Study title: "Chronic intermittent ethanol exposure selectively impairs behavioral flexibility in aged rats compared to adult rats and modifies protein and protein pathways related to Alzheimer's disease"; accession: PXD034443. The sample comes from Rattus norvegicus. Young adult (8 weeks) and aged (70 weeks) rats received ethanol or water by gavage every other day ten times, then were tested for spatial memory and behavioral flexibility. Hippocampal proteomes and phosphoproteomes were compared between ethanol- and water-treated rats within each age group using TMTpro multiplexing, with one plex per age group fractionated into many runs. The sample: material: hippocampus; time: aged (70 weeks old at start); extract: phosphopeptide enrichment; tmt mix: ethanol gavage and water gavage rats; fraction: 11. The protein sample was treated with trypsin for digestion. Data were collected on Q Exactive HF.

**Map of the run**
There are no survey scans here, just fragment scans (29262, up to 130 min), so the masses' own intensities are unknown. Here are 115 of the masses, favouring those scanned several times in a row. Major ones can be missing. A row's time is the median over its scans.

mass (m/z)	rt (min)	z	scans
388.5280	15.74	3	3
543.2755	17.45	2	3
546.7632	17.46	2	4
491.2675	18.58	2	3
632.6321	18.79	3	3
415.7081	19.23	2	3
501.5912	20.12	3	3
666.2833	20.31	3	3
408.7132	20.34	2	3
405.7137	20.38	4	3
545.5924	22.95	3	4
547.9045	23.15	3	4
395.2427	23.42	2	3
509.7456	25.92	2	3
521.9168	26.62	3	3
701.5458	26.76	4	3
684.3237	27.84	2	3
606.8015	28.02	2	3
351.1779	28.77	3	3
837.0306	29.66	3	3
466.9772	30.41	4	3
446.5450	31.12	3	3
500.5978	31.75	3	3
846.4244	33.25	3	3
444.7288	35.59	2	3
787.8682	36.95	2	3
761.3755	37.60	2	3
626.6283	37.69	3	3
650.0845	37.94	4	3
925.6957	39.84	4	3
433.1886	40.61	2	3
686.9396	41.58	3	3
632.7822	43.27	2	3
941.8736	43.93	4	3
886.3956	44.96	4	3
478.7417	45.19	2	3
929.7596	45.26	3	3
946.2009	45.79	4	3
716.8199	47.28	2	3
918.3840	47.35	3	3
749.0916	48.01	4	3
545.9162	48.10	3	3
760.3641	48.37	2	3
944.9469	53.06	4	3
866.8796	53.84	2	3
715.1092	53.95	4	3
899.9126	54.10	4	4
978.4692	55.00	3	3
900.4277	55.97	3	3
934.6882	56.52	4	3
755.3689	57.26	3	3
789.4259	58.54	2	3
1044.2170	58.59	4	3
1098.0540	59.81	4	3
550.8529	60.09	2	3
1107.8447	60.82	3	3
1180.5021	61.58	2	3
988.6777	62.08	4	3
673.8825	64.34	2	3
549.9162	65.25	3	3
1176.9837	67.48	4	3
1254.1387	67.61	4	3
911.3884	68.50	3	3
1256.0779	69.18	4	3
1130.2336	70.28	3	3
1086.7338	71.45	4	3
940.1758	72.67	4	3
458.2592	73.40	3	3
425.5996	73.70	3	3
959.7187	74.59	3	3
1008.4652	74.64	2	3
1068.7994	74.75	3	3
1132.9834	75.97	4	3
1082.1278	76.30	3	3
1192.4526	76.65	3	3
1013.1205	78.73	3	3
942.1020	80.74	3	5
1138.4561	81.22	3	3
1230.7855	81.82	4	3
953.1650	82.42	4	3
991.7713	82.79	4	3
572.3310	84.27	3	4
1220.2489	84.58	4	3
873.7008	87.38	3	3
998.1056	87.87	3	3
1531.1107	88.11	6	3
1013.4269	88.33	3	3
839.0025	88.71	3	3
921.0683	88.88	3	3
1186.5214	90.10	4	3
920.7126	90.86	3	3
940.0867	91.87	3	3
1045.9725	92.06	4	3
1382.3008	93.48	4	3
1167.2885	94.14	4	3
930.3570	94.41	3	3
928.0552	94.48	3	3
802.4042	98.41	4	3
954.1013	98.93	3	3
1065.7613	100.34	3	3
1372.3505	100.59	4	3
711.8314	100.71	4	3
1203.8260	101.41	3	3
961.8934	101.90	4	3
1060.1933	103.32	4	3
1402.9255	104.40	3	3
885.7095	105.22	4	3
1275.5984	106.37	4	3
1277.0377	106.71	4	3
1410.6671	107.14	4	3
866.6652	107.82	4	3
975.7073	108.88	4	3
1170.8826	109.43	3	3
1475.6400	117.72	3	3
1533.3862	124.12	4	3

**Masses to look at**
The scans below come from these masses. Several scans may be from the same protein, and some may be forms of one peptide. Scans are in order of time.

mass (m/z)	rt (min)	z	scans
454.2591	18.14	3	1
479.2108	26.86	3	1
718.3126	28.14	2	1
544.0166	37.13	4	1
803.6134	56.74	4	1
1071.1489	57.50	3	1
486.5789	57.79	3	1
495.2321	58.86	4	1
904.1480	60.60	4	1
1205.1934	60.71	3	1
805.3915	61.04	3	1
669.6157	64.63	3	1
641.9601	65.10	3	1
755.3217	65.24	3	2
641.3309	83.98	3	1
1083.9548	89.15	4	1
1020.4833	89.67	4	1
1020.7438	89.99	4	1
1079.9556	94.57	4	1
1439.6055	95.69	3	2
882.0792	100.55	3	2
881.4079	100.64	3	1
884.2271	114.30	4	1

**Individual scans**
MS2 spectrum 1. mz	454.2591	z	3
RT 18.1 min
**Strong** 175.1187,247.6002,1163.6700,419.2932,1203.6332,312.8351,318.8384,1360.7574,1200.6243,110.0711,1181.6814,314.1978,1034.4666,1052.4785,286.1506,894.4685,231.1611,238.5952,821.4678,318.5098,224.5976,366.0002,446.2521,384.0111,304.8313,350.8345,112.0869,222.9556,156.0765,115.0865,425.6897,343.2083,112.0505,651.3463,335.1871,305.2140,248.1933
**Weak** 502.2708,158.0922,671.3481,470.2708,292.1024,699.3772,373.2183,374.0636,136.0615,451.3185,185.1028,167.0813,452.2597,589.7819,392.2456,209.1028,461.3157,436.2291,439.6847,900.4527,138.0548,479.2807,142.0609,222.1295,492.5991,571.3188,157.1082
Matched peaks:
imm(R-NH3) 112.0869
y1-H2O+ 157.1082
y1-NH3+ 158.0922
y1+ 175.1187
b1++ 231.1611
intact tag 305.2140
y3+ 373.2183
b6++ 446.2521
y4-H2O+ 452.2597
b1+ 461.3157
y4+ 470.2708
y9+ 900.4527
precursor+ 1360.7574
What it could be:
1) [TMTpro]-RGQSSAPPTR (prob. 0.90)

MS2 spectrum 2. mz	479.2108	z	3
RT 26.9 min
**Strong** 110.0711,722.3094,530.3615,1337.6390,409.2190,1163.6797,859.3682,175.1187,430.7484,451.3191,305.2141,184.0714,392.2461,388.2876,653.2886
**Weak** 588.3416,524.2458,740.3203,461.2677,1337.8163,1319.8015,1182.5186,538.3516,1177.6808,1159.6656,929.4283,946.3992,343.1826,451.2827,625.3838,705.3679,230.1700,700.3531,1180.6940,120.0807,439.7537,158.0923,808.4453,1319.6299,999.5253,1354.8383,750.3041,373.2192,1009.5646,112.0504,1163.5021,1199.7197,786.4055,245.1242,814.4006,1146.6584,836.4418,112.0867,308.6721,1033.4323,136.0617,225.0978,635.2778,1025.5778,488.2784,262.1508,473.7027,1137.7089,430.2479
Matched peaks:
imm(H) 110.0711
imm(R-NH3) 112.0867
imm(F) 120.0807
y1-NH3+ 158.0923
y1+ 175.1187
internal SH 225.0978
y2-NH3+ 245.1242
y2+ 262.1508
intact tag 305.2141
b3++ 308.6721
b4-H3PO4++ 343.1826
b1+ 392.2461
y3+ 409.2190
a2+ 451.2827
b2-H2O+ 461.2677
y8-H3PO4++ 473.7027
y4+ 524.2458
a3+ 588.3416
y5-H2O+ 635.2778
y5+ 653.2886
y6-H3PO4+ 722.3094
b5-H3PO4+ 814.4006
y7-H3PO4+ 859.3682
b6-H3PO4+ 929.4283
y8-H3PO4+ 946.3992
What it could be:
1) [TMTpro]-SSHS[Phospho]EDFSR (prob. 0.65)
2) [TMTpro]-SS[Phospho]HSEDFSR (prob. 0.35)

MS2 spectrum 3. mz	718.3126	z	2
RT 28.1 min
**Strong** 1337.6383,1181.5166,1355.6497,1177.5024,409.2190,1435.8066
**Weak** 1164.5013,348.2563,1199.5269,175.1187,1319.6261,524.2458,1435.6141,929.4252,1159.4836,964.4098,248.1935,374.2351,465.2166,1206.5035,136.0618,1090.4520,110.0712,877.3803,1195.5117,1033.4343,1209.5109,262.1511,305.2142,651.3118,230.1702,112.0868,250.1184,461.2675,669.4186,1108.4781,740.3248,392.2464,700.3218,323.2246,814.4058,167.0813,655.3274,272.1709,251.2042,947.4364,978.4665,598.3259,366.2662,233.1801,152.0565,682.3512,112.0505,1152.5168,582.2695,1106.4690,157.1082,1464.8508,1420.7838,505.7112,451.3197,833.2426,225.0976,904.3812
Matched peaks:
imm(H) 110.0712
imm(R-NH3) 112.0868
y1-H2O+ 157.1082
y1+ 175.1187
y2+ 262.1511
intact tag 305.2142
y3+ 409.2190
b2-H3PO4+ 461.2675
b6-H3PO4++ 465.2166
y4+ 524.2458
b8-H3PO4++ 582.2695
b3-H3PO4+ 598.3259
y6+ 740.3248
b5-H3PO4+ 814.4058
y7+ 877.3803
b6-H3PO4+ 929.4252
y8+ 964.4098
precursor+ 1435.6141
What it could be:
1) [TMTpro]-S[Phospho]SHSEDFSR (prob. 0.90)
2) [TMTpro]-SS[Phospho]HSEDFSR (prob. 0.10)

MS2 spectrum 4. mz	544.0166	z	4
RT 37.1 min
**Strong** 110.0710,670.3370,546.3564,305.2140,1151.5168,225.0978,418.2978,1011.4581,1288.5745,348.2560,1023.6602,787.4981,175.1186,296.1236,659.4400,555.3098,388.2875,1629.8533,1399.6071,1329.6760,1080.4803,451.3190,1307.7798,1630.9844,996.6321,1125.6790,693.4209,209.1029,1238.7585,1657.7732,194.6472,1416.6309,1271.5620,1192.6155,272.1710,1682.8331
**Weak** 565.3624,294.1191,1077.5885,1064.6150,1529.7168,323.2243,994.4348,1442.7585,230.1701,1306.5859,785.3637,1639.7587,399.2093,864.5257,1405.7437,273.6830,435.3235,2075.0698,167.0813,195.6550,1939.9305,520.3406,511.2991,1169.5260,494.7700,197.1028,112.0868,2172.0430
Matched peaks:
imm(H) 110.0710
imm(R-NH3) 112.0868
y1+ 175.1186
internal HS-CO 197.1028
internal HA 209.1029
internal HS 225.0978
intact tag 305.2140
y3+ 399.2093
b1+ 418.2978
b2+ 546.3564
y4+ 555.3098
b3+ 659.4400
y5+ 670.3370
y6+ 785.3637
b4+ 787.4981
y8-NH3+ 994.4348
y8+ 1011.4581
b7-H3PO4+ 1064.6150
y9-H3PO4+ 1080.4803
y10-H3PO4+ 1151.5168
y11-H3PO4+ 1288.5745
b10-H3PO4+ 1405.7437
y12-H3PO4+ 1416.6309
y13-H3PO4+ 1529.7168
y14-H3PO4+ 1657.7732
What it could be:
1) [TMTpro]-IQIQHAS[Phospho]PEN[Deamidated]DRHSR (prob. 0.90)

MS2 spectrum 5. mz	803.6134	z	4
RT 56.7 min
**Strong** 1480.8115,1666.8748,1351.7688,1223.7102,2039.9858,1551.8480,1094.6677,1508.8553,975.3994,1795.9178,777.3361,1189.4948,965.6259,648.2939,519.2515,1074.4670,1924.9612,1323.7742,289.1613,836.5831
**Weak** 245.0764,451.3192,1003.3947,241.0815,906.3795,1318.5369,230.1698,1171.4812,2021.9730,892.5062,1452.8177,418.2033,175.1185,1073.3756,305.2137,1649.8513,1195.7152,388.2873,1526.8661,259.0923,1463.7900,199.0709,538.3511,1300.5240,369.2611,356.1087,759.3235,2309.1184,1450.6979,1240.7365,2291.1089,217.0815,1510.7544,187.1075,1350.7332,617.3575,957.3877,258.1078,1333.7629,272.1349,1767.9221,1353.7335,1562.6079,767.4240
Matched peaks:
y1+ 175.1185
internal DE-CO 217.0815
internal EE-H2O 241.0815
internal DE 245.0764
internal EQ 258.1078
internal EE 259.0923
y2-NH3+ 272.1349
y2+ 289.1613
intact tag 305.2137
b1++ 369.2611
y3+ 418.2033
y4+ 519.2515
y5+ 648.2939
y6-H2O+ 759.3235
b8-H2O++ 767.4240
y6+ 777.3361
b2+ 836.5831
y7+ 906.3795
b3+ 965.6259
y8-H3PO4+ 975.3994
y8+ 1073.3756
y9-H3PO4+ 1074.4670
b4+ 1094.6677
y10-H3PO4+ 1189.4948
a5+ 1195.7152
b5+ 1223.7102
y11-H3PO4+ 1318.5369
a6+ 1323.7742
b6-H2O+ 1333.7629
b6+ 1351.7688
a7+ 1452.8177
b7-NH3+ 1463.7900
b7+ 1480.8115
b8+ 1551.8480
y13-H3PO4+ 1562.6079
b9-NH3+ 1649.8513
b9+ 1666.8748
a10+ 1767.9221
b10+ 1795.9178
b11+ 1924.9612
b12-H2O+ 2021.9730
b12+ 2039.9858
What it could be:
1) [TMTpro]-K[TMTpro]VEEEQEADEEDVS[Phospho]EEETENR (prob. 0.99)

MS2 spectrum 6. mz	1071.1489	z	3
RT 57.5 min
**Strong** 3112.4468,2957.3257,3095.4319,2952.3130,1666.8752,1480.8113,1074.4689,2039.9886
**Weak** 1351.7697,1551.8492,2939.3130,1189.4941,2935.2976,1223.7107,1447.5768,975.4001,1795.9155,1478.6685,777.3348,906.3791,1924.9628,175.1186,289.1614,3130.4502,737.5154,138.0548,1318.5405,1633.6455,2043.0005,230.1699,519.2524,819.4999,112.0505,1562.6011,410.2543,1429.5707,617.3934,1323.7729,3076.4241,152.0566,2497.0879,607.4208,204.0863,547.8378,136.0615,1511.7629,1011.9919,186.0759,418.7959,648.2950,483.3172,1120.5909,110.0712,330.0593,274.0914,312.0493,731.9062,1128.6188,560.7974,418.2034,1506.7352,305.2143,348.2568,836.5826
Same neutral mass as scan 5, at another charge. Recurring here: that scan's b12+, y1+, y2+, y3+, y4+, y5+, y6+ and y7+.
Matched peaks:
y1+ 175.1186
y2+ 289.1614
intact tag 305.2143
y3+ 418.2034
b2++ 418.7959
b3++ 483.3172
y4+ 519.2524
b4++ 547.8378
y5+ 648.2950
b7-H2O++ 731.9062
b1+ 737.5154
y6+ 777.3348
b2+ 836.5826
y7+ 906.3791
y8-H3PO4+ 975.4001
b12-NH3++ 1011.9919
y9-H3PO4+ 1074.4689
y10-H3PO4+ 1189.4941
b5+ 1223.7107
y11-H3PO4+ 1318.5405
a6+ 1323.7729
b6+ 1351.7697
y12-H3PO4+ 1447.5768
b7+ 1480.8113
b8+ 1551.8492
y13-H3PO4+ 1562.6011
y14-H3PO4+ 1633.6455
b9+ 1666.8752
b10+ 1795.9155
b11+ 1924.9628
b12+ 2039.9886
b20-H3PO4+ 2939.3130
What it could be:
1) [TMTpro]-K[TMTpro]VEEEQEADEEDVS[Phospho]EEETENR (prob. 0.99)

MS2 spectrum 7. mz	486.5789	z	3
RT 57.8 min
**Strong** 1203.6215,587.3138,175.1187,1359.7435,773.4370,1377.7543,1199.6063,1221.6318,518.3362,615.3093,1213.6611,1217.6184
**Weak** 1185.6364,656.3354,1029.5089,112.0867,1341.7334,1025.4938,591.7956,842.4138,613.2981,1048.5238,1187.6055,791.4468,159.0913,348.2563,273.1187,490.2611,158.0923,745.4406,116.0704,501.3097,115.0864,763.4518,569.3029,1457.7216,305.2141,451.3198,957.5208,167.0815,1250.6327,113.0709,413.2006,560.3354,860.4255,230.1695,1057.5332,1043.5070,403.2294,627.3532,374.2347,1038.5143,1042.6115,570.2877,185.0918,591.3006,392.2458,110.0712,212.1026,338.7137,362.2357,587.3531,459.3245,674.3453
Matched peaks:
imm(R-NH3) 112.0867
y1-NH3+ 158.0923
imm(W) 159.0913
y1+ 175.1187
y2-NH3+ 273.1187
intact tag 305.2141
b1+ 362.2357
y3+ 403.2294
internal PSLD 413.2006
y4+ 490.2611
b2-NH3+ 501.3097
b2+ 518.3362
y5-H2O+ 569.3029
y5-NH3+ 570.2877
y5+ 587.3138
y6-H3PO4+ 656.3354
b4-H3PO4+ 773.4370
y7-H3PO4+ 842.4138
b6-H3PO4+ 957.5208
b8-H3PO4+ 1185.6364
precursor+ 1457.7216
What it could be:
1) [TMTpro]-GRWS[Phospho]PSLDR (prob. 0.99)

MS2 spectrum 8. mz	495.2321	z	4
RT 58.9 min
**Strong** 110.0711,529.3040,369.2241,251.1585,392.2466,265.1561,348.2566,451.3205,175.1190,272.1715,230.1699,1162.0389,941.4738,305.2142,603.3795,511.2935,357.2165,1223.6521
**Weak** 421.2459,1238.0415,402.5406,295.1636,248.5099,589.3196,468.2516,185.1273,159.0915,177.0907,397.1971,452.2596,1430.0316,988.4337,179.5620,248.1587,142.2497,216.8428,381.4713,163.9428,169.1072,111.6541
Matched peaks:
imm(H) 110.0711
imm(W) 159.0915
y1+ 175.1190
internal IA 185.1273
b2++ 265.1561
y2+ 272.1715
y5-H3PO4++ 295.1636
intact tag 305.2142
b4++ 357.2165
y3+ 369.2241
b1+ 392.2466
b5++ 421.2459
y4-H3PO4+ 452.2596
b2-H2O+ 511.2935
b2+ 529.3040
y5-H3PO4+ 589.3196
What it could be:
1) [TMTpro]-SHIAQWS[Phospho]PHT[Phospho]PPR (prob. 0.99)

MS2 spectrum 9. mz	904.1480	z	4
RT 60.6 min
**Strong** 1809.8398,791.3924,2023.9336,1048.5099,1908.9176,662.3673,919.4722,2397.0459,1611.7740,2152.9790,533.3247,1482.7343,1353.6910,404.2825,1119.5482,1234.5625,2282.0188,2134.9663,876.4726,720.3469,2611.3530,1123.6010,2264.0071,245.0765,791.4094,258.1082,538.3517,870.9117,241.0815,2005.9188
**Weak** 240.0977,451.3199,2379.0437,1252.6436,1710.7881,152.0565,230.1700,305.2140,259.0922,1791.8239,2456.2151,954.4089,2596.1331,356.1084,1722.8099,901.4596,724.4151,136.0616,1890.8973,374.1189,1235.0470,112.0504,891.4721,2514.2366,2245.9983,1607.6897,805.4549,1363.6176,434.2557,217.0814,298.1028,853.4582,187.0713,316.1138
Matched peaks:
internal AD 187.0713
internal ES 217.0814
internal EQ-H2O 240.0977
internal EE-H2O 241.0815
internal DE 245.0765
internal EQ 258.1082
internal EE 259.0922
internal EAD-H2O 298.1028
intact tag 305.2140
internal EAD 316.1138
internal DEE-H2O 356.1084
internal DEE 374.1189
b1+ 404.2825
y1+ 451.3199
b2+ 533.3247
y2+ 538.3517
b3+ 662.3673
y4+ 724.4151
b4+ 791.4094
y5+ 853.4582
y12++ 870.9117
a5+ 891.4721
b5-H2O+ 901.4596
b5+ 919.4722
y13++ 954.4089
b6+ 1048.5099
b7+ 1119.5482
y7+ 1123.6010
y8+ 1252.6436
y9+ 1353.6910
b9+ 1363.6176
y10+ 1482.7343
b11+ 1607.6897
y11+ 1611.7740
y12-H2O+ 1722.8099
y13-H3PO4+ 1809.8398
y14-H3PO4+ 1908.9176
y15-H3PO4+ 2023.9336
y16-H3PO4+ 2152.9790
y17-H3PO4+ 2282.0188
y18-H3PO4+ 2397.0459
What it could be:
1) [TMTpro]-VEEEQEADEEDVS[Phospho]EEETENREGESK[TMTpro] (prob. 0.99)

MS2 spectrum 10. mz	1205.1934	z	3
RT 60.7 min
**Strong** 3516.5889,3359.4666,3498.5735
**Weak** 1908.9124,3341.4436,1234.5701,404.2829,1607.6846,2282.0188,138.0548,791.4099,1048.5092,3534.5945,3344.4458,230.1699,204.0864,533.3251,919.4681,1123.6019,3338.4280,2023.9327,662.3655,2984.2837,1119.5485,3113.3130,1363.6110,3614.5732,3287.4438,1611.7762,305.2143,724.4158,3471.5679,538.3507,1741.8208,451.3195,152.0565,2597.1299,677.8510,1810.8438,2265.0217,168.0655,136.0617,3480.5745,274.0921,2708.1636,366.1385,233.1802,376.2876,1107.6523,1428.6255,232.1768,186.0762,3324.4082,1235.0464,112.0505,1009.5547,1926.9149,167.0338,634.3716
The same neutral mass as scan 9, at another charge and at about the same time. Recurring here: scan 9's b7+, b9+, b11+, y1+, y2+, y4+, y7+ and y11+.
Matched peaks:
intact tag 305.2143
a1+ 376.2876
b1+ 404.2829
y1+ 451.3195
b2+ 533.3251
y2+ 538.3507
a3+ 634.3716
b3+ 662.3655
y4+ 724.4158
b4+ 791.4099
b5+ 919.4681
y6+ 1009.5547
b6+ 1048.5092
b7+ 1119.5485
y7+ 1123.6019
b8+ 1234.5701
b9+ 1363.6110
b11+ 1607.6846
y11+ 1611.7762
y14-H3PO4+ 1908.9124
y15-H3PO4+ 2023.9327
y17-H3PO4+ 2282.0188
y20-H3PO4+ 2597.1299
What it could be:
1) [TMTpro]-VEEEQEADEEDVS[Phospho]EEETENREGESK[TMTpro] (prob. 0.95)

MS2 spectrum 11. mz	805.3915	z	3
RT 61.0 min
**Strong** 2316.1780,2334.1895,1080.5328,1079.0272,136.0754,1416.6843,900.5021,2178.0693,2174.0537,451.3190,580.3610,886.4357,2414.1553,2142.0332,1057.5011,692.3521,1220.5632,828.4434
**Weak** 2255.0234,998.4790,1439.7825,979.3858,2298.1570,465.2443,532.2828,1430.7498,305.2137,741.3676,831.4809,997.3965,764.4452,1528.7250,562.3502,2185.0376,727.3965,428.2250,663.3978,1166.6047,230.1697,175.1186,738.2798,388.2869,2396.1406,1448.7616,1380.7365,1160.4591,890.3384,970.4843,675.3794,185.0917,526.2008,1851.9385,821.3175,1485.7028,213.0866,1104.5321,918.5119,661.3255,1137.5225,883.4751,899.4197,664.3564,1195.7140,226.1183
Matched peaks:
imm(Y) 136.0754
y1+ 175.1186
intact tag 305.2137
b1+ 465.2443
y5+ 532.2828
y6+ 661.3255
b3+ 675.3794
b4+ 831.4809
y8+ 886.4357
b5-H3PO4+ 900.5021
a5+ 970.4843
b5+ 998.4790
y10+ 1057.5011
y11+ 1220.5632
y13+ 1416.6843
b10-H3PO4+ 1430.7498
y14-H3PO4+ 1485.7028
b10+ 1528.7250
y17-H3PO4+ 1851.9385
precursor+ 2414.1553
What it could be:
1) [TMTpro]-C[Carbamidomethyl]PLRS[Phospho]PVYGNPQETAQGR (prob. 0.99)

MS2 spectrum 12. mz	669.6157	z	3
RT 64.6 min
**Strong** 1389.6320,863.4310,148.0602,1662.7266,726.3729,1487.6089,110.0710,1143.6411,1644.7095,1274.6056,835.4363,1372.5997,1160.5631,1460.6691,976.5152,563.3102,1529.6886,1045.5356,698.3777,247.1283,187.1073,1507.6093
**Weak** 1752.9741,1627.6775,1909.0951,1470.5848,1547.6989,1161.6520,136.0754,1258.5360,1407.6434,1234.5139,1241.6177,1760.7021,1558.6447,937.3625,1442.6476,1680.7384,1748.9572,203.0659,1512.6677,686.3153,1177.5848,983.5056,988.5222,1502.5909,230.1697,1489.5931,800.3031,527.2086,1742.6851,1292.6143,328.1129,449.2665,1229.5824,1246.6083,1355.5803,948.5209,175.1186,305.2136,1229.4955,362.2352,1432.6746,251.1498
Matched peaks:
imm(H) 110.0710
imm(Y) 136.0754
y1+ 148.0602
internal SD 203.0659
y2+ 247.1283
internal HL 251.1498
intact tag 305.2136
b1+ 362.2352
b2+ 449.2665
b3+ 563.3102
a4+ 698.3777
b4+ 726.3729
a5+ 835.4363
b5+ 863.4310
a6+ 948.5209
b6+ 976.5152
b7-H3PO4+ 1045.5356
b8-H3PO4+ 1160.5631
b8+ 1258.5360
b9-H3PO4+ 1274.6056
b10-H3PO4+ 1389.6320
b11-H3PO4+ 1460.6691
b10-NH3+ 1470.5848
b10+ 1487.6089
b12-H3PO4+ 1547.6989
b11+ 1558.6447
b12-H2O+ 1627.6775
b13-H3PO4+ 1662.7266
b13-H2O+ 1742.6851
b13+ 1760.7021
What it could be:
1) [TMTpro]-GSNYHLS[Phospho]DNDASDVE (prob. 0.99)

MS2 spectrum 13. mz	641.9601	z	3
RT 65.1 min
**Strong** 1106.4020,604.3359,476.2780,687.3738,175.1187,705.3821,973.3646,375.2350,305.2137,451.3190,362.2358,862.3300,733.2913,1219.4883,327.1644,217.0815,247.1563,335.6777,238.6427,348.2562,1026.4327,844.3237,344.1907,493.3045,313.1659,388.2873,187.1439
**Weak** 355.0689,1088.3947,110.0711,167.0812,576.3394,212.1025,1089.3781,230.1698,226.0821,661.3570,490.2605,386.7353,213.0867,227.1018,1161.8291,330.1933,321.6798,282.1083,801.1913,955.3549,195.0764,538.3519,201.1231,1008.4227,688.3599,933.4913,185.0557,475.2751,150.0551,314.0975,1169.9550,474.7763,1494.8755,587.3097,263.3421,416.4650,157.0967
Matched peaks:
y1+ 175.1187
internal SI 201.1231
intact tag 305.2137
b1+ 362.2358
y3+ 375.2350
b2+ 476.2780
y4+ 490.2605
a3+ 576.3394
b3-NH3+ 587.3097
b3+ 604.3359
b4-H2O+ 687.3738
b4-NH3+ 688.3599
b4+ 705.3821
y5+ 733.2913
y6-H2O+ 844.3237
y6+ 862.3300
b6+ 933.4913
y7-H2O+ 973.3646
y8-H2O+ 1088.3947
y8-NH3+ 1089.3781
y8+ 1106.4020
y9+ 1219.4883
What it could be:
1) [TMTpro]-GNQTIDEEY[Phospho]DSIR (prob. 0.99)

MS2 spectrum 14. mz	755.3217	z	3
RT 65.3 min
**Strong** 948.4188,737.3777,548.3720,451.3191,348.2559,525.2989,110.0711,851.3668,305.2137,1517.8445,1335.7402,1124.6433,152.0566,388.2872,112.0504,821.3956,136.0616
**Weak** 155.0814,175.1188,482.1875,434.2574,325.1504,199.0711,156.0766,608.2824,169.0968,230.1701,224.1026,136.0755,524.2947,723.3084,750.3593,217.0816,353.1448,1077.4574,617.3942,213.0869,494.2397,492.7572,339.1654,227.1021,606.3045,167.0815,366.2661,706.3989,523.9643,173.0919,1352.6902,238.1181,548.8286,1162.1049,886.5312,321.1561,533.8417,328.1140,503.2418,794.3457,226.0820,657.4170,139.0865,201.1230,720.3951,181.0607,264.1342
Matched peaks:
imm(Y) 136.0755
y1+ 175.1188
intact tag 305.2137
b2+ 525.2989
y5+ 608.2824
y6+ 723.3084
b4+ 737.3777
y7+ 794.3457
y8+ 851.3668
y9+ 948.4188
y10+ 1077.4574
What it could be:
1) [TMTpro]-GYPDPGS[Phospho]EEPGADC[Carbamidomethyl]SVSR (prob. 0.99)

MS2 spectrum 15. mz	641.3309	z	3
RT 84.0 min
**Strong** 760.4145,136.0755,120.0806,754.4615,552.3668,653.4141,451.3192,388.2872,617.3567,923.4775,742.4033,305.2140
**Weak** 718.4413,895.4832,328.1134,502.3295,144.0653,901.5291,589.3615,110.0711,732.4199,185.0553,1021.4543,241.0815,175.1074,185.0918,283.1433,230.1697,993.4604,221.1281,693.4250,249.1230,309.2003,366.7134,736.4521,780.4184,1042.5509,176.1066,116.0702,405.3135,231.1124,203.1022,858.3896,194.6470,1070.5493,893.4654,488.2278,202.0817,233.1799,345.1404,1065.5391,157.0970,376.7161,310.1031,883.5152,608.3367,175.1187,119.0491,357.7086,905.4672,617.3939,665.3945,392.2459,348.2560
Matched peaks:
a1+ 116.0702
imm(F) 120.0806
imm(Y) 136.0755
b1+ 144.0653
internal TT-CO 175.1074
internal TT-H2O 185.0918
internal TT 203.1022
internal FT-CO 221.1281
internal FT-H2O 231.1124
b2-H2O+ 241.0815
internal FT 249.1230
intact tag 305.2140
b3-H3PO4+ 328.1134
y1+ 451.3192
y2+ 552.3668
y3+ 653.4141
y4-H2O+ 736.4521
y4+ 754.4615
b4-H3PO4+ 760.4145
b4+ 858.3896
y5-H2O+ 883.5152
y5+ 901.5291
b5-H3PO4+ 923.4775
a5+ 993.4604
b5+ 1021.4543
b6-H3PO4+ 1070.5493
What it could be:
1) [Acetyl]-TDS[Phospho]K[TMTpro]YFTTTK[TMTpro] (prob. 0.90)
2) [Acetyl]-T[Phospho]DSK[TMTpro]YFTTTK[TMTpro] (prob. 0.05)

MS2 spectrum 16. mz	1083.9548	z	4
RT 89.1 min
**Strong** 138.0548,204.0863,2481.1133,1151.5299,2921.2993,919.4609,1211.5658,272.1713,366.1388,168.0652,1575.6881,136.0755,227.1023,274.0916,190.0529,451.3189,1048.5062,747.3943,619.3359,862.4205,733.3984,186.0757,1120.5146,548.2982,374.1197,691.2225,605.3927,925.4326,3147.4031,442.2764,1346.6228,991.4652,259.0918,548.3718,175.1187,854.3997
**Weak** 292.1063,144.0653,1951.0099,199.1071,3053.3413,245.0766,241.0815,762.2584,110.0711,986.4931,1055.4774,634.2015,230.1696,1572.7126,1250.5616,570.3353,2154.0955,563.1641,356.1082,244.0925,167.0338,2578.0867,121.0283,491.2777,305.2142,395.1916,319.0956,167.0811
Matched peaks:
y1+ 175.1187
b1+ 190.0529
internal DAG 244.0925
b2+ 319.0956
internal EED-H2O 356.1082
internal EED 374.1197
internal PAPE 395.1916
b4+ 563.1641
b5+ 634.2015
b6+ 691.2225
b7+ 762.2584
y8+ 854.3997
y9+ 925.4326
y11+ 1151.5299
y15-H3PO4+ 1575.6881
y23-H3PO4+ 2481.1133
y27-H3PO4+ 2921.2993
y29-H3PO4+ 3147.4031
What it could be:
1) [Acetyl]-M[Oxidation]EEDAGAASPAPEPEVDPAREPEPEPES[Phospho]EPEAGTSEAFSR (prob. 0.90)

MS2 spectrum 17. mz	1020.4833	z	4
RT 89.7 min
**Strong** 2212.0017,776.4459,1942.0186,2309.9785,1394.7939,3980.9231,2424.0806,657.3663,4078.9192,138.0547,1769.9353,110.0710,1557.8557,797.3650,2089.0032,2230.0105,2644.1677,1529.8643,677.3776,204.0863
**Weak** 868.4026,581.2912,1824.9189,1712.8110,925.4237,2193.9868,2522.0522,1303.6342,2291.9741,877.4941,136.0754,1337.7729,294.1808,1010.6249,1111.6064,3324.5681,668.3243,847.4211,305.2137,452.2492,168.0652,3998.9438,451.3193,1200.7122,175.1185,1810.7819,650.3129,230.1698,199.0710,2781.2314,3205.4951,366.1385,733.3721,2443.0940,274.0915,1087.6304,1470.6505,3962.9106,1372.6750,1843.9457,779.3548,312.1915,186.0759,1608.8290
Matched peaks:
imm(H) 110.0710
imm(Y) 136.0754
y1+ 175.1185
internal PLT-H2O 294.1808
intact tag 305.2137
internal PLT 312.1915
y7+ 657.3663
b4+ 677.3776
b5+ 776.4459
b8+ 1087.6304
b9+ 1200.7122
b10+ 1337.7729
y14-H3PO4+ 1372.6750
b11+ 1394.7939
y14+ 1470.6505
a12+ 1529.8643
b12+ 1557.8557
y18-H3PO4+ 1712.8110
b14+ 1769.9353
y18+ 1810.7819
y23-H3PO4+ 2212.0017
y23-H2O+ 2291.9741
y23+ 2309.9785
y25-H3PO4+ 2424.0806
y25+ 2522.0522
y27-H3PO4+ 2644.1677
y28-H3PO4+ 2781.2314
y32-H3PO4+ 3205.4951
b30-H3PO4+ 3324.5681
precursor+ 4078.9192
What it could be:
1) [TMTpro]-SDVAVPLTLHGYPDPGSEEPGADC[Carbamidomethyl]SVSRGS[Phospho]PSVAGAR (prob. 0.60)
2) [TMTpro]-SDVAVPLTLHGYPDPGSEEPGADC[Carbamidomethyl]SVS[Phospho]RGSPSVAGAR (prob. 0.15)
3) [TMTpro]-SDVAVPLTLHGYPDPGSEEPGADC[Carbamidomethyl]S[Phospho]VSRGSPSVAGAR (prob. 0.10)

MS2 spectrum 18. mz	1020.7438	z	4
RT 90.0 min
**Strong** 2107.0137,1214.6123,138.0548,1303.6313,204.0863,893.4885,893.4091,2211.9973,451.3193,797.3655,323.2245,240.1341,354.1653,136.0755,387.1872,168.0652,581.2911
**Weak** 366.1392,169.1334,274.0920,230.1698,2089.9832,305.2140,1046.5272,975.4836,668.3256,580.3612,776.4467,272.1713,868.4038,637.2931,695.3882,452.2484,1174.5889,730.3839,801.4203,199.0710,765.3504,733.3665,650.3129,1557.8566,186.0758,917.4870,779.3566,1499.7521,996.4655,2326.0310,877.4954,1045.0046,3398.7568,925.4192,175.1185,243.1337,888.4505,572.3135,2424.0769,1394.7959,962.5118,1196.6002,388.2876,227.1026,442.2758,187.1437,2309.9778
Matched peaks:
imm(Y) 136.0755
y1+ 175.1185
intact tag 305.2140
y12++ 572.3135
b5+ 776.4467
y9+ 801.4203
b16++ 962.5118
b20-H3PO4++ 1174.5889
b11+ 1394.7959
b12+ 1557.8566
y23-H3PO4+ 2211.9973
y23+ 2309.9778
y25-H3PO4+ 2424.0769
What it could be:
1) [TMTpro]-SDVAVPLTLHGYPDPGS[Phospho]EEPGADC[Carbamidomethyl]SVSRGSPSVAGAR isolated at M+1 (prob. 0.50)
2) [TMTpro]-SDVAVPLTLHGYPDPGSEEPGADC[Carbamidomethyl]S[Phospho]VSRGSPSVAGAR isolated at M+1 (prob. 0.30)

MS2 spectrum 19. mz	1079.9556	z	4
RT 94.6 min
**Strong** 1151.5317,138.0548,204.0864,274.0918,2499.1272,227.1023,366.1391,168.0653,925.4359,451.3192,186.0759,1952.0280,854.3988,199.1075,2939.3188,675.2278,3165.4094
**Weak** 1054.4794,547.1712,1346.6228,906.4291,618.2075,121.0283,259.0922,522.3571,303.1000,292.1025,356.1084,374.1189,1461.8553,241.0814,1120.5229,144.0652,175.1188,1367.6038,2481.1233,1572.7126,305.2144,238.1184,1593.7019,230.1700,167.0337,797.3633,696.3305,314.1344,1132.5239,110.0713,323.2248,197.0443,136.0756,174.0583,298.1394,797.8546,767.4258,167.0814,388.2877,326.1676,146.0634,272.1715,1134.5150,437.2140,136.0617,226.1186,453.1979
Relative to scan 16, this peptide measures about 16.00 Da lighter. Shared peaks include that scan's y1+, y8+, y9+ and y11+. Moved by the same mass: scan 16's b1+ to 174.0583, b2+ to 303.1000, b4+ to 547.1712, b5+ to 618.2075, b6+ to 675.2278.
Matched peaks:
a1+ 146.0634
b1+ 174.0583
y1+ 175.1188
internal APE 298.1394
b2+ 303.1000
internal PES 314.1344
internal EED-H2O 356.1084
internal EED 374.1189
internal PEPE 453.1979
b4+ 547.1712
b5+ 618.2075
b6+ 675.2278
y6+ 696.3305
y8+ 854.3988
y9+ 925.4359
y10+ 1054.4794
y11-NH3+ 1134.5150
y11+ 1151.5317
y13+ 1367.6038
y15+ 1593.7019
y23-H2O+ 2481.1233
y23+ 2499.1272
y27+ 2939.3188
y29+ 3165.4094
What it could be:
1) [Acetyl]-MEEDAGAAS[Phospho]PAPEPEVDPAREPEPEPESEPEAGTSEAFSR (prob. 0.90)

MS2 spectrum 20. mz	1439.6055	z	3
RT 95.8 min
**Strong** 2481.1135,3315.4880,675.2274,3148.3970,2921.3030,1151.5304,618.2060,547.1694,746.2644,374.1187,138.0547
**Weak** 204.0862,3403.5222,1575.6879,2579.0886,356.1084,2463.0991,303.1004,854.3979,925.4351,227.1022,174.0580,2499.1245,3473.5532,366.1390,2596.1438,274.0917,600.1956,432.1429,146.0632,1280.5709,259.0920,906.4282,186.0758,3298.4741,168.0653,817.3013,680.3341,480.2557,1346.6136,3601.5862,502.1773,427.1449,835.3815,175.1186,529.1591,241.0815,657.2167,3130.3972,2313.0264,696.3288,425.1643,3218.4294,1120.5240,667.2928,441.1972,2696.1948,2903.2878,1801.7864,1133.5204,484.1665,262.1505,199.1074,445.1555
The same neutral mass as scan 19, at another charge. A modification may sit on another residue here, which would move the fragments between the two sites. Recurring here: that scan's b4+, b5+, b6+, y1+, y6+, y8+, y9+ and y11+.
Matched peaks:
a1+ 146.0632
b1+ 174.0580
y1+ 175.1186
internal PE-CO 199.1074
internal PE 227.1022
internal EE-H2O 241.0815
internal EE 259.0920
y2+ 262.1505
b2+ 303.1004
internal EED-H2O 356.1084
internal EED 374.1187
b3+ 432.1429
internal PEVD 441.1972
internal EEDA 445.1555
y4+ 480.2557
b4-H2O+ 529.1591
b4+ 547.1694
b5-H2O+ 600.1956
b5+ 618.2060
b6-H2O+ 657.2167
internal PEPEVD 667.2928
b6+ 675.2274
internal PAREPE 680.3341
y6+ 696.3288
b7+ 746.2644
b8+ 817.3013
y8+ 854.3979
y9+ 925.4351
y11-H2O+ 1133.5204
y11+ 1151.5304
y12+ 1280.5709
y15-H3PO4+ 1575.6879
y17-H3PO4+ 1801.7864
y21-H3PO4+ 2313.0264
y23-H3PO4+ 2481.1135
y23+ 2579.0886
y24-H3PO4+ 2596.1438
y27-H3PO4+ 2921.3030
y30-H3PO4+ 3218.4294
y31-H3PO4+ 3315.4880
y33-H3PO4+ 3473.5532
y35-H3PO4+ 3601.5862
What it could be:
1) [Acetyl]-MEEDAGAASPAPEPEVDPAREPEPEPES[Phospho]EPEAGTSEAFSR (prob. 0.99)

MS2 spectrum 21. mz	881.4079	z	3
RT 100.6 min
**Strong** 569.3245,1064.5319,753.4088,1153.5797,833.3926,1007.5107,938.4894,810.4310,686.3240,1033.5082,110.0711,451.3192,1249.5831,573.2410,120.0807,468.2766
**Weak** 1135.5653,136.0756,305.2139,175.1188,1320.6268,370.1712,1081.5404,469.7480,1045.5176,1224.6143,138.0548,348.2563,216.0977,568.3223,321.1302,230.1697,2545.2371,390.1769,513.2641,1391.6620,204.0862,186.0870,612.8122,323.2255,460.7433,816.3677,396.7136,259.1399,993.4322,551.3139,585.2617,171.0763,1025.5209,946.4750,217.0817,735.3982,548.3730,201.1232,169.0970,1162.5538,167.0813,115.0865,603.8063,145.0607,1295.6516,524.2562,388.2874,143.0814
Matched peaks:
imm(H) 110.0711
internal AA-CO 115.0865
imm(F) 120.0807
imm(Y) 136.0756
internal AA 143.0814
internal SG 145.0607
internal GQ 186.0870
internal SL 201.1232
internal QS 216.0977
internal SE 217.0817
intact tag 305.2139
internal PSGQ 370.1712
y3+ 390.1769
b1+ 468.2766
b2-H2O+ 551.3139
b2+ 569.3245
y5-H3PO4+ 573.2410
y6-H3PO4+ 686.3240
b4-H2O+ 735.3982
b4+ 753.4088
b5+ 810.4310
y7-H3PO4+ 833.3926
b6+ 938.4894
y8-H3PO4+ 946.4750
b7-H2O+ 1007.5107
b7+ 1025.5209
y9-H3PO4+ 1033.5082
b8-H2O+ 1064.5319
b9-H2O+ 1135.5653
b9+ 1153.5797
y10-H3PO4+ 1162.5538
b10+ 1224.6143
y11-H3PO4+ 1249.5831
b11+ 1295.6516
y12-H3PO4+ 1320.6268
y13-H3PO4+ 1391.6620
What it could be:
1) [TMTpro]-YTPSGQSGAAASESLFIS[Phospho]NHAY (prob. 0.99)

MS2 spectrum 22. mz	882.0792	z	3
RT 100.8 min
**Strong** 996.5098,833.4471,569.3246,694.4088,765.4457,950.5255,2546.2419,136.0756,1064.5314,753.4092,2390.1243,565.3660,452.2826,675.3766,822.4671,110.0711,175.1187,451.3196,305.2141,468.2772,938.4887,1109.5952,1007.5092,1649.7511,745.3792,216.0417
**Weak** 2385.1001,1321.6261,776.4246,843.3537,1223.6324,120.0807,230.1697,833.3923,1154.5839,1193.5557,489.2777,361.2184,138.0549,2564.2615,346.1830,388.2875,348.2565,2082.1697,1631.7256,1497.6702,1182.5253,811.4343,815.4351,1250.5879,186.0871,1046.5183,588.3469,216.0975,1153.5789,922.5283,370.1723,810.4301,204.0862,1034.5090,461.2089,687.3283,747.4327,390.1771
Matched peaks:
imm(H) 110.0711
imm(F) 120.0807
imm(Y) 136.0756
internal SGA 216.0975
intact tag 305.2141
internal PSGQ 370.1723
y3+ 390.1771
b1+ 468.2772
b2+ 569.3246
b4+ 753.4092
b5+ 810.4301
b5+ M+1 811.4343
y7-H3PO4+ 833.3923
b6+ 938.4887
b7-H2O+ 1007.5092
b8-H2O+ 1064.5314
b9+ 1153.5789
b9+ M+1 1154.5839
What it could be:
1) [TMTpro]-YTPSGQSGAAASESLFIS[Phospho]NHAY isolated at M+2 (prob. 0.75)
2) [TMTpro]-YTPSGQSGAAASESLFISNHAY[Phospho] isolated at M+2 (prob. 0.05)

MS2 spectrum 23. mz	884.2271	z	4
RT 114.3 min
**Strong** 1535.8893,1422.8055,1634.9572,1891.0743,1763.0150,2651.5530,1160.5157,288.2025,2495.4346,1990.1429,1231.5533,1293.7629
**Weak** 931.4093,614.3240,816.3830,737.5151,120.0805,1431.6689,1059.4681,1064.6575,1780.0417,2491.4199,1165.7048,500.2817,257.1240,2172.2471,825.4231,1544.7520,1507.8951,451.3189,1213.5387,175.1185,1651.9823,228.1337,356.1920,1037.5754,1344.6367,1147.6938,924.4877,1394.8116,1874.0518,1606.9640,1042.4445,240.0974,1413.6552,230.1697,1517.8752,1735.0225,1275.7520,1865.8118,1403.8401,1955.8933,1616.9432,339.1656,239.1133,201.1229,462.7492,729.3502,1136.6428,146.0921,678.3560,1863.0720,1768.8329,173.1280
Matched peaks:
internal LS-CO 173.1280
y1+ 175.1185
internal LS 201.1229
internal VQ 228.1337
internal QQ 257.1240
y2+ 288.2025
internal VQQ 356.1920
y4+ 500.2817
y5+ 614.3240
y6+ 729.3502
b1+ 737.5151
y7+ 816.3830
y8+ 931.4093
y9-NH3+ 1042.4445
y9+ 1059.4681
b4+ 1064.6575
b5-H2O+ 1147.6938
y10+ 1160.5157
b5+ 1165.7048
y11-H2O+ 1213.5387
y11+ 1231.5533
b6-H2O+ 1275.7520
b6+ 1293.7629
y12+ 1344.6367
a7+ 1394.8116
y13-H2O+ 1413.6552
b7+ 1422.8055
y13+ 1431.6689
a8+ 1507.8951
b8-H2O+ 1517.8752
b8+ 1535.8893
y14+ 1544.7520
a9+ 1606.9640
b9-H2O+ 1616.9432
b9+ 1634.9572
a10+ 1735.0225
b10+ 1763.0150
a11+ 1863.0720
b11-NH3+ 1874.0518
b11+ 1891.0743
b12+ 1990.1429
b14-H2O+ 2172.2471
What it could be:
1) [TMTpro]-K[TMTpro]PTETQELVQQVLSLATQDSDNPDLR (prob. 0.99)

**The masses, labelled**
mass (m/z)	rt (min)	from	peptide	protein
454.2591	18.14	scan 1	[TMTpro]-RGQSSAPPTR	Map6d1
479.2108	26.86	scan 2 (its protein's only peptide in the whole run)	[TMTpro]-SSHS[Phospho]EDFSR (site uncertain)	Rasal2 (rests on one peptide)
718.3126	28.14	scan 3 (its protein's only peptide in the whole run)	[TMTpro]-S[Phospho]SHSEDFSR (site uncertain)	Rasal2 (rests on one peptide)
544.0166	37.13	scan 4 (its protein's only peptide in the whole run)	[TMTpro]-IQIQHAS[Phospho]PEN[Deamidated]DRHSR	Rims1 (rests on one peptide)
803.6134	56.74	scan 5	[TMTpro]-K[TMTpro]VEEEQEADEEDVS[Phospho]EEETENR	Tmx1
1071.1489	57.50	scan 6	[TMTpro]-K[TMTpro]VEEEQEADEEDVS[Phospho]EEETENR	Tmx1
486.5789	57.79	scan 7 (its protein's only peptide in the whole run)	[TMTpro]-GRWS[Phospho]PSLDR	Rims1 (rests on one peptide)
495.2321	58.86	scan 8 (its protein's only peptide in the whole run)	[TMTpro]-SHIAQWS[Phospho]PHT[Phospho]PPR	Il6st (rests on one peptide)
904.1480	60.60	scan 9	[TMTpro]-VEEEQEADEEDVS[Phospho]EEETENREGESK[TMTpro]	Tmx1
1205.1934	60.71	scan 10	[TMTpro]-VEEEQEADEEDVS[Phospho]EEETENREGESK[TMTpro]	Tmx1
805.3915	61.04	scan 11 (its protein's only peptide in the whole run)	[TMTpro]-C[Carbamidomethyl]PLRS[Phospho]PVYGNPQETAQGR	Snx25 (rests on one peptide)
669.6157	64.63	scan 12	[TMTpro]-GSNYHLS[Phospho]DNDASDVE	Slc2a13
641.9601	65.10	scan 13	[TMTpro]-GNQTIDEEY[Phospho]DSIR	Slc2a13
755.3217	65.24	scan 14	[TMTpro]-GYPDPGS[Phospho]EEPGADC[Carbamidomethyl]SVSR	Map6d1
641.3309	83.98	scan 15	[Acetyl]-TDS[Phospho]K[TMTpro]YFTTTK[TMTpro] (site uncertain)	Ap1b1
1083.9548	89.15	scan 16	[Acetyl]-M[Oxidation]EEDAGAASPAPEPEVDPAREPEPEPES[Phospho]EPEAGTSEAFSR	Sash1
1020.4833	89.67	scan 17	[TMTpro]-SDVAVPLTLHGYPDPGSEEPGADC[Carbamidomethyl]SVSRGS[Phospho]PSVAGAR (site uncertain)	Map6d1
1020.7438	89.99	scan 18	[TMTpro]-SDVAVPLTLHGYPDPGS[Phospho]EEPGADC[Carbamidomethyl]SVSRGSPSVAGAR isolated at M+1 (site uncertain)	Map6d1
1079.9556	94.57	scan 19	[Acetyl]-MEEDAGAAS[Phospho]PAPEPEVDPAREPEPEPESEPEAGTSEAFSR	Sash1
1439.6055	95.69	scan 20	[Acetyl]-MEEDAGAASPAPEPEVDPAREPEPEPES[Phospho]EPEAGTSEAFSR	Sash1
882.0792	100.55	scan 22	[TMTpro]-YTPSGQSGAAASESLFIS[Phospho]NHAY isolated at M+2 (site uncertain)	Aldoa
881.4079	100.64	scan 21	[TMTpro]-YTPSGQSGAAASESLFIS[Phospho]NHAY	Aldoa
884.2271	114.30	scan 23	[TMTpro]-K[TMTpro]PTETQELVQQVLSLATQDSDNPDLR	Ap1b1

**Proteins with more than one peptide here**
- Scans 1, 14, 17 and 18: 3 peptides of MAP6 domain containing 1 (Map6d1, A0ABK0L8G5). These scans cover residues 22-58 and 97-106 of its 191 residues.
- Scans 4 and 7: 2 peptides of Regulating synaptic membrane exocytosis 1 (Rims1, A0A0G2KAV8). These scans cover residues 1109-1117 and 1125-1139 of its 1667 residues.
- Scans 5, 6, 9 and 10: 2 peptides of Thioredoxin-related transmembrane protein 1 (Tmx1, A0A8I6A1Z5). These scans cover residues 302-327 of its 348 residues.
- Scans 12 and 13: 2 peptides of Proton myo-inositol cotransporter (Slc2a13, Q921A2). These scans cover residues 273-285 and 623-637 of its 637 residues.
- Scans 15 and 23: 2 peptides of AP-1 complex subunit beta-1 (Ap1b1, P52303). These scans cover residues 2-11 and 495-520 of its 949 residues.